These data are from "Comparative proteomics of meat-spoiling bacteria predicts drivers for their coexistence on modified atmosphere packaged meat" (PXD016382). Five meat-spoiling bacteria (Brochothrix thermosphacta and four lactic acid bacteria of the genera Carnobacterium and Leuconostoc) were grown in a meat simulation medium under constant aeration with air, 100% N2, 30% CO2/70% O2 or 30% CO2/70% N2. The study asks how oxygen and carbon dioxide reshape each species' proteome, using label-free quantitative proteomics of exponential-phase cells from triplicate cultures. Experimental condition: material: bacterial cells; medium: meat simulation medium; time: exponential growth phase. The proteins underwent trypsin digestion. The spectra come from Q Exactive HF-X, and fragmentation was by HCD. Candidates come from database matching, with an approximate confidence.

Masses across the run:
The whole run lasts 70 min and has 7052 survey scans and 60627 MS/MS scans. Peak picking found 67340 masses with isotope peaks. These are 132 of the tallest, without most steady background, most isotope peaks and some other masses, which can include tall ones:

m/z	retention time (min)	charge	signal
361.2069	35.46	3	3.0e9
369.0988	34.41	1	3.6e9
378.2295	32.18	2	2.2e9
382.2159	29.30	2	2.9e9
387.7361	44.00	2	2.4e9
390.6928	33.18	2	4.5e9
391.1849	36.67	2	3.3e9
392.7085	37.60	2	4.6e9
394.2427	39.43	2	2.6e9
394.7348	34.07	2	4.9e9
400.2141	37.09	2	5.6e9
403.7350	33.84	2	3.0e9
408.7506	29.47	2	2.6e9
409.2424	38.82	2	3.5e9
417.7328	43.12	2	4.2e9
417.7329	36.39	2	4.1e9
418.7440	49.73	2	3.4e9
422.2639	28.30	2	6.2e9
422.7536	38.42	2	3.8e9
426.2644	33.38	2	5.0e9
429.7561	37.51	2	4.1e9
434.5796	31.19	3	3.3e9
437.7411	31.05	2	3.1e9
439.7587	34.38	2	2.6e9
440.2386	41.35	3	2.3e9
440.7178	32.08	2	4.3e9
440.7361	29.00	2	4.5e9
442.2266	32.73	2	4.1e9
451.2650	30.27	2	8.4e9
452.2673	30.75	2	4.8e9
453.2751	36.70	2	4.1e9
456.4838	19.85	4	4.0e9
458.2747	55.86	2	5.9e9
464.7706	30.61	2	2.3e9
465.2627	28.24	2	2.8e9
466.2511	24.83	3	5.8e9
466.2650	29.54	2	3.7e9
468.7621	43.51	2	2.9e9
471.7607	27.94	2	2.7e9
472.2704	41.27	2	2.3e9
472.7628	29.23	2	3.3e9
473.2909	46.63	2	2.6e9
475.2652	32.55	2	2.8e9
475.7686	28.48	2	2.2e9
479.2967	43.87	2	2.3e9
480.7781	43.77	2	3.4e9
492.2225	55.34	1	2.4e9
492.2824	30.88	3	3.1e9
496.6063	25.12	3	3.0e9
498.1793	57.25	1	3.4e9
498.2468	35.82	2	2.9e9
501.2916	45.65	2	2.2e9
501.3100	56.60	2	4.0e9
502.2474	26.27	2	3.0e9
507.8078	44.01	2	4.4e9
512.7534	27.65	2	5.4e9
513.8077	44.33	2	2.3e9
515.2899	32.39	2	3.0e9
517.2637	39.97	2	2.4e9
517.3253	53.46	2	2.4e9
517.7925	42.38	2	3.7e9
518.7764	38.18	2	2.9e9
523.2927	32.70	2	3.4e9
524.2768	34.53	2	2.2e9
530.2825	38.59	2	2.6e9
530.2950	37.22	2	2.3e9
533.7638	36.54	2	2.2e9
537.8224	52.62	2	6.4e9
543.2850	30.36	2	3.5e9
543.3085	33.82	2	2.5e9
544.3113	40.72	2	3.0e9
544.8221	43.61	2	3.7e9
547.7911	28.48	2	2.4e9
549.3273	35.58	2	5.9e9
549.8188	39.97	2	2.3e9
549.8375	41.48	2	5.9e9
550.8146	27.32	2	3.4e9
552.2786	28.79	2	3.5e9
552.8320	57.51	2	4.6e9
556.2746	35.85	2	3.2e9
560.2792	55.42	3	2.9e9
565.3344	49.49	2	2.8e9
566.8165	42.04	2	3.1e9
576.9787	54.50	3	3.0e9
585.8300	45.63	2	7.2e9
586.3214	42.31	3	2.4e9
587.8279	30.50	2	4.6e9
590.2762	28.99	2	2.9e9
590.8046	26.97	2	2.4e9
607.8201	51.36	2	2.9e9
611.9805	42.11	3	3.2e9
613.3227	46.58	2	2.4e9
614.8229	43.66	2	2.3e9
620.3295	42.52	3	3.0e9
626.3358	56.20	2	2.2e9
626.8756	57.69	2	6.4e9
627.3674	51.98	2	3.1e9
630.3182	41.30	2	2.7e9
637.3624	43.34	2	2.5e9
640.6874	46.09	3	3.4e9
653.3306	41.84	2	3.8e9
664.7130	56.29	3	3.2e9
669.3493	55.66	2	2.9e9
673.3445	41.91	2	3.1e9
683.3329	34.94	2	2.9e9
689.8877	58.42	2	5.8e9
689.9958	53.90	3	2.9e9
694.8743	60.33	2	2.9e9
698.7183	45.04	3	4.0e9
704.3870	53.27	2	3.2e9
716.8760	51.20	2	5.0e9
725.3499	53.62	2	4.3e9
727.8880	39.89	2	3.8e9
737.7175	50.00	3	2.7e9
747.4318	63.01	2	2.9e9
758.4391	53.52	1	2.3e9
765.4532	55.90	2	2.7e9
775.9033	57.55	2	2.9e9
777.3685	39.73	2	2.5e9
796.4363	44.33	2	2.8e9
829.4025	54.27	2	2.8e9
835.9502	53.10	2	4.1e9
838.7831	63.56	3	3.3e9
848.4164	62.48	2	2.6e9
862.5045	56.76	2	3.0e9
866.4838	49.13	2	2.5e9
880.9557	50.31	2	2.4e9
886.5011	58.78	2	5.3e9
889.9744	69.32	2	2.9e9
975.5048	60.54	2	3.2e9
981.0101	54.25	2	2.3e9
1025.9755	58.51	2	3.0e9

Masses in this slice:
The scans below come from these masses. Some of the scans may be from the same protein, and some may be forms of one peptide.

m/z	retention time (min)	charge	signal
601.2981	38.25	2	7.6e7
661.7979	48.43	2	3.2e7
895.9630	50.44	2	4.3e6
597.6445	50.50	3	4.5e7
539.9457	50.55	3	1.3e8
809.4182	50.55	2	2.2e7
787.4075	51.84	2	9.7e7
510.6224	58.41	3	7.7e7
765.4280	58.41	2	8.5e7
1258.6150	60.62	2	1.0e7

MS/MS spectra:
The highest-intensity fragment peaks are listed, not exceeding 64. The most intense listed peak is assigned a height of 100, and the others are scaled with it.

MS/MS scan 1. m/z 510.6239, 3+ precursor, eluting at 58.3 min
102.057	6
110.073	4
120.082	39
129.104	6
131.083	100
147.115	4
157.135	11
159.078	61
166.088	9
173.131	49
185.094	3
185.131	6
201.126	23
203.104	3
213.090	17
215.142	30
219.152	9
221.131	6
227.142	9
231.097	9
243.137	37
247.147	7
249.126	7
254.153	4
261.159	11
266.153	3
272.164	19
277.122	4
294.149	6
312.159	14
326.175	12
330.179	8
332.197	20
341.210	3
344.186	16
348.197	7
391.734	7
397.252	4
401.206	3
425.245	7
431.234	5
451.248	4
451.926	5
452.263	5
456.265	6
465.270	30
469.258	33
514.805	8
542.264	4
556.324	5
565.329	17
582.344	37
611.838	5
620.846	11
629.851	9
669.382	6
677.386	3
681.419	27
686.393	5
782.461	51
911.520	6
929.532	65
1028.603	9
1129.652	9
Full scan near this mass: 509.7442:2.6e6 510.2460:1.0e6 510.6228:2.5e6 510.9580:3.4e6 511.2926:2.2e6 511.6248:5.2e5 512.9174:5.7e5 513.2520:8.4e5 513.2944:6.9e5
Proposed sequence: SALETVFTVLHAGGK [secure]
Fragment ions: Imm-E at 102.057; Imm-H at 110.073; Imm-F at 120.082; y1-18 at 129.104; y3(2+) at 131.083; y1 at 147.115; internal AL-28 at 157.135; b2 at 159.078; internal TV-28 at 173.131; internal AL at 185.131; internal TV at 201.126; internal LE-28 at 215.142; internal VF-28 at 219.152; internal FT-28 at 221.131; internal LE at 243.137; internal VF at 247.147; internal FT at 249.126; b3-18 at 254.153; y3 at 261.159; b3 at 272.164; internal LET-18 at 326.175; y4 at 332.197; y7(2+) at 341.210; internal LET at 344.186; internal TVF at 348.197; y8(2+) at 391.734; b4 at 401.206; y9-18(2+) at 456.265; y9(2+) at 465.270; y5 at 469.258; y10(2+) at 514.805; y11-18(2+) at 556.324; y11(2+) at 565.329; y6 at 582.344; y12-18(2+) at 620.846; y12(2+) at 629.851; y13-18(2+) at 677.386; y7 at 681.419; y13(2+) at 686.393; y8 at 782.461; y9-18 at 911.520; y9 at 929.532; y10 at 1028.603; y11 at 1129.652

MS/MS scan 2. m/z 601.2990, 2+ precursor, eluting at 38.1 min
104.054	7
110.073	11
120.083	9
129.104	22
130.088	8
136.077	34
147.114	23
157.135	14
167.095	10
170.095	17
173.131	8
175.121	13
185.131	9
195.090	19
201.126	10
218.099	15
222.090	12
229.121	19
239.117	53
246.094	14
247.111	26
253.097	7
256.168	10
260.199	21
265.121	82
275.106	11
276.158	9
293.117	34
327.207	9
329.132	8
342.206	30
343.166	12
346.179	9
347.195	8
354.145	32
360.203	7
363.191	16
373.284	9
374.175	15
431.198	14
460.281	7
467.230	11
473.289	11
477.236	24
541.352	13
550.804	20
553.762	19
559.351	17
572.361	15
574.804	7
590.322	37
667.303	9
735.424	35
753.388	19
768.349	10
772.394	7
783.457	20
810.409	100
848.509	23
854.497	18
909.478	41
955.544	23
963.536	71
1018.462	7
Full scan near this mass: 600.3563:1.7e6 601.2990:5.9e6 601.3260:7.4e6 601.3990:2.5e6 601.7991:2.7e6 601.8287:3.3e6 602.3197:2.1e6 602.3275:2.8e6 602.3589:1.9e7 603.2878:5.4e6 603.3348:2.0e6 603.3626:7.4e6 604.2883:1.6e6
Proposed sequence: EYVGYLNSEK [secure]
Fragment ions: y1-18 at 129.104; y1-17 at 130.088; Imm-Y at 136.077; y1 at 147.114; a2 at 265.121; b2-18 at 275.106; y2 at 276.158; b2 at 293.117; y3 at 363.191; b3-18 at 374.175; b4-18 at 431.198; y4 at 477.236; y5 at 590.322; y6 at 753.388; y7 at 810.409; y8 at 909.478
Looks chimeric with: THDIYVIGGAR [z=2] - y1 at 175.121; b2 at 239.117; b3 at 354.145; y4 at 360.203; b4 at 467.230; y5 at 473.289; y6 at 572.361; y7 at 735.424; y8 at 848.509; y9 at 963.536

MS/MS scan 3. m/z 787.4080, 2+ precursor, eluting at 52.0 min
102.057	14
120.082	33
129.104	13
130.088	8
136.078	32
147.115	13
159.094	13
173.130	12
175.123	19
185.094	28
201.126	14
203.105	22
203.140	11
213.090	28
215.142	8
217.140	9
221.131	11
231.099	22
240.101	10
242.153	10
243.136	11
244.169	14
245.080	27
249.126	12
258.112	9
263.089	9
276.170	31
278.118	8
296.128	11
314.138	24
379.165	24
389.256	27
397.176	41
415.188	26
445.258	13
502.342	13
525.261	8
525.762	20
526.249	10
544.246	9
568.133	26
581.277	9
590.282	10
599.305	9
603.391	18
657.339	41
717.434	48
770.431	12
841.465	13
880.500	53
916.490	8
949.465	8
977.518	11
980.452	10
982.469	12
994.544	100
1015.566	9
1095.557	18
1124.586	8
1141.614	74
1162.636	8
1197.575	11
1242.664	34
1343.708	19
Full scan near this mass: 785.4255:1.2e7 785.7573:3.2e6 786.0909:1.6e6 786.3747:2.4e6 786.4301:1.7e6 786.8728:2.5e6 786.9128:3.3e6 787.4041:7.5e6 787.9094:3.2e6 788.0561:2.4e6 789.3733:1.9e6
Proposed sequence: ETTTFNYNTLLTR [secure]
Fragment ions: a1 at 102.057; Imm-F at 120.082; Imm-Y at 136.078; y1 at 175.123; a2 at 203.105; b2-18 at 213.090; internal TL at 215.142; internal TF-28 at 221.131; b2 at 231.099; internal TF at 249.126; y2 at 276.170; internal NY at 278.118; b3-18 at 314.138; internal YNT at 379.165; y3 at 389.256; b4-18 at 415.188; y4 at 502.342; y5 at 603.391; y6 at 717.434; y7 at 880.500; y8-17 at 977.518; y8 at 994.544; y9-17 at 1124.586; y9 at 1141.614; y10 at 1242.664; y11 at 1343.708

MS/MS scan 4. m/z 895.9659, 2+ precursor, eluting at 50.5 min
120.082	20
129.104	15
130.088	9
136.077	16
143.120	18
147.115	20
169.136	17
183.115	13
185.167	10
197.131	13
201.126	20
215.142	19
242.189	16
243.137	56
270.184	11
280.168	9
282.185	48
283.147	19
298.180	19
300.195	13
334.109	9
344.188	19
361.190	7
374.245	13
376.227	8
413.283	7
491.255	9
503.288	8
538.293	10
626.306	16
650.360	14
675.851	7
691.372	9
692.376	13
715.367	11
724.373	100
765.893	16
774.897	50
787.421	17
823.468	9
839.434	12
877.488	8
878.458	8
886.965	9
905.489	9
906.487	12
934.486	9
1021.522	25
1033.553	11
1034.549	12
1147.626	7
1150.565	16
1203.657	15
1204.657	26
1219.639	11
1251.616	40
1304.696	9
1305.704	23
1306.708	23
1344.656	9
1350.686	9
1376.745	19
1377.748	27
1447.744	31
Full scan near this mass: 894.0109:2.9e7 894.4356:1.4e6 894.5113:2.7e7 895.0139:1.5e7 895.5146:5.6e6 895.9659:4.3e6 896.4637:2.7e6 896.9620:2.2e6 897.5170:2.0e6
Proposed sequence: LETPVTESFHFEGGIK [secure]
Fragment ions: Imm-F at 120.082; y1-18 at 129.104; y1-17 at 130.088; y1 at 147.115; internal PV-28 at 169.136; internal VT-18 at 183.115; internal PV at 197.131; internal VT at 201.126; a2 at 215.142; y2-18 at 242.189; b2 at 243.137; internal TPV-18 at 280.168; internal TPV at 298.180; y3-17 at 300.195; b3 at 344.188; y4 at 374.245; y5 at 503.288; y11(2+) at 626.306; y6 at 650.360; y12(2+) at 675.851; y13-18(2+) at 715.367; y13(2+) at 724.373; y14-18(2+) at 765.893; y14(2+) at 774.897; y7 at 787.421; precursor-18(2+) at 886.965; y8 at 934.486; y9 at 1021.522; y10 at 1150.565; y11 at 1251.616; y12 at 1350.686; y13 at 1447.744

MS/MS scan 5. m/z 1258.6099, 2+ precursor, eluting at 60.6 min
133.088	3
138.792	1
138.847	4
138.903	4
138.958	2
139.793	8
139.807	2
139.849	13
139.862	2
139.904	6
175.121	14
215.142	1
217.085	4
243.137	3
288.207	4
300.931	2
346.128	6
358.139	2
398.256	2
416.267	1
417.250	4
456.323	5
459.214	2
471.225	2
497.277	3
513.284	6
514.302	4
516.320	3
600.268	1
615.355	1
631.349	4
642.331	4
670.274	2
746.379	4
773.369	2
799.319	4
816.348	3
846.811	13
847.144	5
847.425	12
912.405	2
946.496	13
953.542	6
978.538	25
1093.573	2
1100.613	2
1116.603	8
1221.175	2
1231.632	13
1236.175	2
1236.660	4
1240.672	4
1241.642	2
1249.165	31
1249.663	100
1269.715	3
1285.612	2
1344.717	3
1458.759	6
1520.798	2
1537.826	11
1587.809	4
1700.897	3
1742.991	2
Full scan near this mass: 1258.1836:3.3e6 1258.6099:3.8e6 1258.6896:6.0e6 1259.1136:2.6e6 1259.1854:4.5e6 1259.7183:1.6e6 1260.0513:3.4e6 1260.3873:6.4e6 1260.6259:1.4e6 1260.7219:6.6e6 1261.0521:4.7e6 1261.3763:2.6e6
Proposed sequence: SEEINNELENIDGIVTDDVEIR [probable]
Fragment ions: y1 at 175.121; b2 at 217.085; y2 at 288.207; b3 at 346.128; internal NNE at 358.139; y3 at 417.250; b4 at 459.214; internal EINN at 471.225; y4 at 516.320; y5 at 631.349; b6-17 at 670.274; y6 at 746.379; b7-17 at 799.319; b7 at 816.348; y7 at 847.425; b8-17 at 912.405; y8 at 946.496; y10 at 1116.603; y11 at 1231.632; b11 at 1285.612; y12 at 1344.717; y13 at 1458.759; y14 at 1587.809; y15 at 1700.897
Looks chimeric with: QLRDEMPIGVLAVDSIYTPIER [z=2] - b3 at 398.256; b4 at 513.284; y4 at 514.302; y5 at 615.355; b5 at 642.331; b6 at 773.369; y8 at 978.538; y9 at 1093.573; b14 at 1537.826; y16 at 1742.991

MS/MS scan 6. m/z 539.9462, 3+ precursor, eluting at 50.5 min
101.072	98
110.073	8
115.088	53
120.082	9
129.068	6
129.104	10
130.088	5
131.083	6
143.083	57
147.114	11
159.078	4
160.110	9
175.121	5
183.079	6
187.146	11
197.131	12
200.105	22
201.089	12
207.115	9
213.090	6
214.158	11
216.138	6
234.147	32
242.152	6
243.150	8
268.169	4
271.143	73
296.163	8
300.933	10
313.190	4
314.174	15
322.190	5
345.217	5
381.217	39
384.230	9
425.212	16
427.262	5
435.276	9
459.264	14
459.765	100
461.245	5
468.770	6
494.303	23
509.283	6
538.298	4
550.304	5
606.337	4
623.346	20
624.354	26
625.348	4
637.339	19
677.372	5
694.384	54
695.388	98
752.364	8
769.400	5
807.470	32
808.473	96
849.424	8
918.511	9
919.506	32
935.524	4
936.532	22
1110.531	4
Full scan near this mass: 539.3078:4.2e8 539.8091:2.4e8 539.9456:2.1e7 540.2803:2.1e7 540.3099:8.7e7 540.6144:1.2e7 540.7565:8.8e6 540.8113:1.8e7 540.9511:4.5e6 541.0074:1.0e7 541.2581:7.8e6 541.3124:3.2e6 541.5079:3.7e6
Proposed sequence: GTIVHFNPDSDIFR [probable]
Fragment ions: Imm-H at 110.073; Imm-F at 120.082; a2 at 131.083; b2 at 159.078; y1 at 175.121; y2 at 322.190; y7(2+) at 425.212; y3 at 435.276; y4 at 550.304; y5 at 637.339; y6 at 752.364; b7 at 769.400; y7 at 849.424; y9 at 1110.531
Looks chimeric with: AAQLAEIFSK [z=2] - b2 at 143.083; y1 at 147.114; y2 at 234.147; b3 at 271.143; y3 at 381.217; b4 at 384.230; y4 at 494.303; y5 at 623.346; y6 at 694.384; y7 at 807.470; y8 at 935.524

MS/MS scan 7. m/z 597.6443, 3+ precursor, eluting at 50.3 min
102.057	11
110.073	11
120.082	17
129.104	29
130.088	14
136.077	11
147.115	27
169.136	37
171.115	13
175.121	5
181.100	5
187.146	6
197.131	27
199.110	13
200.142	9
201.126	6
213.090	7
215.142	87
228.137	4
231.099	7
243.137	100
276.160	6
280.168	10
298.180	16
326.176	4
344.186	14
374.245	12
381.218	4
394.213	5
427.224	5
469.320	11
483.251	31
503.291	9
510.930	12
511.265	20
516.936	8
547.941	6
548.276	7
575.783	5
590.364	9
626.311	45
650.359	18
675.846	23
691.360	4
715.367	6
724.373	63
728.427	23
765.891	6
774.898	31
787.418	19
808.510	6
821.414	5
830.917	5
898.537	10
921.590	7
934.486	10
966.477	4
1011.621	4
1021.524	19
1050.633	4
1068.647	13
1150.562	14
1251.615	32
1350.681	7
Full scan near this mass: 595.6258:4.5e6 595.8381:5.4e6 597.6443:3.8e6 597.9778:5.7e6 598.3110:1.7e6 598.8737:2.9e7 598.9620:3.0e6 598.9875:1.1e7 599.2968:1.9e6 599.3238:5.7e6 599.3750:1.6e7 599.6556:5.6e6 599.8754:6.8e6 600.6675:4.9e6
The same neutral mass as scan 4, in a different charge state and at about the same time. The peaks in common include scan 4's y9, y10, y11, y11(2+), y12, y12(2+), y13(2+) and y14(2+).
Proposed sequence: LETPVTESFHFEGGIK [secure]
Fragment ions: Imm-E at 102.057; Imm-H at 110.073; Imm-F at 120.082; y1-18 at 129.104; y1-17 at 130.088; y1 at 147.115; internal PV-28 at 169.136; internal GI at 171.115; internal TP-18 at 181.100; internal PV at 197.131; internal TP at 199.110; internal VT at 201.126; internal ET-18 at 213.090; a2 at 215.142; internal GGI at 228.137; internal ET at 231.099; b2 at 243.137; internal TPV-18 at 280.168; internal TPV at 298.180; b3-18 at 326.176; b3 at 344.186; y4 at 374.245; y7(2+) at 394.213; internal ETPV at 427.224; y13(3+) at 483.251; y5 at 503.291; y9(2+) at 511.265; y14(3+) at 516.936; y10(2+) at 575.783; y11(2+) at 626.311; y6 at 650.359; y12(2+) at 675.846; y13-18(2+) at 715.367; y13(2+) at 724.373; y14-18(2+) at 765.891; y14(2+) at 774.898; y7 at 787.418; y8 at 934.486; y9 at 1021.524; y10 at 1150.562; y11 at 1251.615; y12 at 1350.681

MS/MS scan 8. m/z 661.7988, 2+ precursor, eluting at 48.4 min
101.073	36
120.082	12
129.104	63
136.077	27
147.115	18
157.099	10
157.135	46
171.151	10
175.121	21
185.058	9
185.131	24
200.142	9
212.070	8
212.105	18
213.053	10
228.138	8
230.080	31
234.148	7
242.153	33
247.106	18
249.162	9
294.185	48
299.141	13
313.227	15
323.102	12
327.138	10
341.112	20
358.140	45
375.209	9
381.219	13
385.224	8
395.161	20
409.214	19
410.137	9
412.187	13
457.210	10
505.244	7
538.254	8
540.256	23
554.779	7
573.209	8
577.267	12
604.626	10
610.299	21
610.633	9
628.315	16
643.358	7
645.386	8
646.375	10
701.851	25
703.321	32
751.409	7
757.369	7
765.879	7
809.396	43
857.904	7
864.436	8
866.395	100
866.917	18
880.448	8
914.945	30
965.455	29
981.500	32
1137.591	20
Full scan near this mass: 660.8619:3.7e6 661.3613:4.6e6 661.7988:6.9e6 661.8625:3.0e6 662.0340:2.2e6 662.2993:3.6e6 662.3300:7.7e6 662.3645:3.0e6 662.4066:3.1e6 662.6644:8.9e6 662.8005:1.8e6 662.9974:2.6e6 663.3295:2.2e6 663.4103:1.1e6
Proposed sequence: DNQVYYMDFK [secure]
Fragment ions: Imm-Q at 101.073; Imm-F at 120.082; y1-18 at 129.104; Imm-Y at 136.077; y1 at 147.115; b2-18 at 212.070; b2-17 at 213.053; b2 at 230.080; y2 at 294.185; b3-17 at 341.112; b3 at 358.140; y3 at 409.214; b4 at 457.210; internal NQVY at 505.244; y8-18(2+) at 538.254; y4 at 540.256; internal YYMD at 573.209; y5 at 703.321; y7 at 965.455
Looks chimeric with: ALGVTEEQIFSK [z=2] - b2 at 185.131; y2 at 234.148; b3 at 242.153; y3 at 381.219; y6 at 751.409; y7 at 880.448; y8 at 981.500; y10 at 1137.591

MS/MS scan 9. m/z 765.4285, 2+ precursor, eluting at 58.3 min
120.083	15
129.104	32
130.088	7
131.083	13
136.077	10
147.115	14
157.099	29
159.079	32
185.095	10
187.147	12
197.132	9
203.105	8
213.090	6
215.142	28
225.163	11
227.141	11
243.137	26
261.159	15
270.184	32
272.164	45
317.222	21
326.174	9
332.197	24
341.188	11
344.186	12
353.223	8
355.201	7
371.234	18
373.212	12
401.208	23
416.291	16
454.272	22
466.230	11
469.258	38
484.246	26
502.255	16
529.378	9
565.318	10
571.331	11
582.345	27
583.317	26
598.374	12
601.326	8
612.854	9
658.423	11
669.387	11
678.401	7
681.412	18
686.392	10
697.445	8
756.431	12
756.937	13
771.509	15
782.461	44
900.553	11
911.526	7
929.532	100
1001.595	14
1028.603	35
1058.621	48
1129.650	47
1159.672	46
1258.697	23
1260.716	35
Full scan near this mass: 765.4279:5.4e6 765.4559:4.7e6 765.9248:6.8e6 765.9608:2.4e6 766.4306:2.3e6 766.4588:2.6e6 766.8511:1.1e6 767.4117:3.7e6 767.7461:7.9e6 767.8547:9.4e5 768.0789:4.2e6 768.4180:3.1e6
The same neutral mass as scan 1, at another charge and at about the same time. Recurring here: that scan's y5, y6, y7, y8, y9, y10, y11 and y13(2+).
Proposed sequence: SALETVFTVLHAGGK [secure]
Fragment ions: Imm-F at 120.083; y1-18 at 129.104; y1-17 at 130.088; a2 at 131.083; y1 at 147.115; b2 at 159.079; internal LE-28 at 215.142; internal LE at 243.137; y3 at 261.159; b3 at 272.164; internal LET-18 at 326.174; y4 at 332.197; internal LET at 344.186; a4 at 373.212; b4 at 401.208; y5 at 469.258; b5-18 at 484.246; b5 at 502.255; y6 at 582.345; b6-18 at 583.317; b6 at 601.326; y7 at 681.412; y13(2+) at 686.392; precursor-18(2+) at 756.431; precursor-18(2+) M+1 at 756.937; y8 at 782.461; y9-18 at 911.526; y9 at 929.532; y10 at 1028.603; y11 at 1129.650; y12 at 1258.697
Looks chimeric with: GVLTTGTEIEIVGLK [z=2] - b2 at 157.099; b3 at 270.184; y3 at 317.222; b4 at 371.234; y4 at 416.291; y5 at 529.378; y6 at 658.423; y7 at 771.509; y8 at 900.553; y9 at 1001.595; y10 at 1058.621; y11 at 1159.672; y12 at 1260.716

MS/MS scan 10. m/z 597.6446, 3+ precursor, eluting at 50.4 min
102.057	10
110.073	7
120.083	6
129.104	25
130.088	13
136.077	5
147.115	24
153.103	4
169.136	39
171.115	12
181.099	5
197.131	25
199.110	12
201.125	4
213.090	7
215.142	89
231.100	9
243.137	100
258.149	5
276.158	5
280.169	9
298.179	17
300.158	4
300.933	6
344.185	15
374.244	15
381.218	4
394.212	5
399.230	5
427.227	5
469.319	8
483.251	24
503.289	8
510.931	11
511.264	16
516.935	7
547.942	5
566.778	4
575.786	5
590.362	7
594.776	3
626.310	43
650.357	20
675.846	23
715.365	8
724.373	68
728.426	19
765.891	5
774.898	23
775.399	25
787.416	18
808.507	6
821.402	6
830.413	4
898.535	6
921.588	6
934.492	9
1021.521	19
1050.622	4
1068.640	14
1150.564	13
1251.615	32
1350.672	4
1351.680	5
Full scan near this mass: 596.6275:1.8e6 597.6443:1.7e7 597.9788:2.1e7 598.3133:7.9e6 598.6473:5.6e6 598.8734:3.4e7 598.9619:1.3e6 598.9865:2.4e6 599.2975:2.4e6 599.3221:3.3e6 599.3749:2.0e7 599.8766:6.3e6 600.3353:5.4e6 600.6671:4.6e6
The same precursor as scan 7 and at about the same time. Shared peaks include scan 7's y11, y11(2+), y12, y12(2+), y13(2+), y13(3+), y14(2+) and y14(3+).
Proposed sequence: LETPVTESFHFEGGIK [secure]
Fragment ions: Imm-E at 102.057; Imm-H at 110.073; Imm-F at 120.083; y1-18 at 129.104; y1-17 at 130.088; y1 at 147.115; internal PV-28 at 169.136; internal GI at 171.115; internal TP-18 at 181.099; internal PV at 197.131; internal TP at 199.110; internal VT at 201.125; internal ET-18 at 213.090; a2 at 215.142; internal ET at 231.100; b2 at 243.137; internal TPV-18 at 280.169; internal TPV at 298.179; b3 at 344.185; y4 at 374.244; y7(2+) at 394.212; internal TPVT at 399.230; internal ETPV at 427.227; y13(3+) at 483.251; y5 at 503.289; y9(2+) at 511.264; y14(3+) at 516.935; y10-18(2+) at 566.778; y10(2+) at 575.786; y11(2+) at 626.310; y6 at 650.357; y12(2+) at 675.846; y13-18(2+) at 715.365; y13(2+) at 724.373; y14-18(2+) at 765.891; y14(2+) at 774.898; y14(2+) M+1 at 775.399; y7 at 787.416; y15-18(2+) at 830.413; y8 at 934.492; y9 at 1021.521; y10 at 1150.564; y11 at 1251.615; y12 at 1350.672; y12 M+1 at 1351.680

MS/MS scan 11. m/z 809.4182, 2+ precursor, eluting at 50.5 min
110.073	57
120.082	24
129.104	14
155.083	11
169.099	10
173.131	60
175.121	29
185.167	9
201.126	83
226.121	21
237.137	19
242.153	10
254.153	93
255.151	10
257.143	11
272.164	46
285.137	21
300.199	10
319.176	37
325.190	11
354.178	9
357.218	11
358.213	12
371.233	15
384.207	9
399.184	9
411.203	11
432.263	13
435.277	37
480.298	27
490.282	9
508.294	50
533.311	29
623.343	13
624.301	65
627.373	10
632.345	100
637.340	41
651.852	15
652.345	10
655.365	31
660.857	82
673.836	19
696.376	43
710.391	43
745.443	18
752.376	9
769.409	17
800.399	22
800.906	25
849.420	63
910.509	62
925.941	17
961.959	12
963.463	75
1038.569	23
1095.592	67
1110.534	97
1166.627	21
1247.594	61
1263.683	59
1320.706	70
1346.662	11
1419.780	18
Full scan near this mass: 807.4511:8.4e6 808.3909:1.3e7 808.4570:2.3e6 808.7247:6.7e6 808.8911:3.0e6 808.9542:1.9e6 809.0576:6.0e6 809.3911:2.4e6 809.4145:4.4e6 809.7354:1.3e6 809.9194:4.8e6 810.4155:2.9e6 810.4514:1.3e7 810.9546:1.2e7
Same neutral mass as scan 6, at another charge and at about the same time. Recurring here: that scan's b7, y1, y3, y5, y7 and y9.
Proposed sequence: GTIVHFNPDSDIFR [secure]
Fragment ions: Imm-H at 110.073; Imm-F at 120.082; y1 at 175.121; internal VH at 237.137; b3-18 at 254.153; internal HF-28 at 257.143; b3 at 272.164; internal HF at 285.137; b4 at 371.233; internal VHF at 384.207; internal HFN at 399.184; y3 at 435.277; a5 at 480.298; b5-18 at 490.282; b5 at 508.294; y10(2+) at 624.301; y5 at 637.340; b6 at 655.365; y11(2+) at 673.836; b7-17 at 752.376; b7 at 769.409; precursor-17(2+) at 800.906; y7 at 849.420; y8 at 963.463; y9 at 1110.534; y10 at 1247.594; y11 at 1346.662

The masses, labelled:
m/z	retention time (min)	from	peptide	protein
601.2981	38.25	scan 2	EYVGYLNSEK	gyrB
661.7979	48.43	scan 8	DNQVYYMDFK	gyrB
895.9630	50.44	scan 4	LETPVTESFHFEGGIK	gyrB
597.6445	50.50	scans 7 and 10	LETPVTESFHFEGGIK	gyrB
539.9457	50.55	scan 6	GTIVHFNPDSDIFR	gyrB
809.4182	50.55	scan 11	GTIVHFNPDSDIFR	gyrB
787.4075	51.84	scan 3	ETTTFNYNTLLTR	gyrB
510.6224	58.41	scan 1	SALETVFTVLHAGGK	gyrB
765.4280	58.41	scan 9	SALETVFTVLHAGGK	gyrB
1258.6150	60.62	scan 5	SEEINNELENIDGIVTDDVEIR	gyrB

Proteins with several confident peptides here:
- Scans 1, 2, 3, 4, 5, 6, 7, 8, 9, 10 and 11: 7 peptides of DNA gyrase subunit B (gyrB, A0AB35FYF1). These scans cover residues 2-23, 118-132, 166-175, 195-221 and 241-266 of its 669 residues.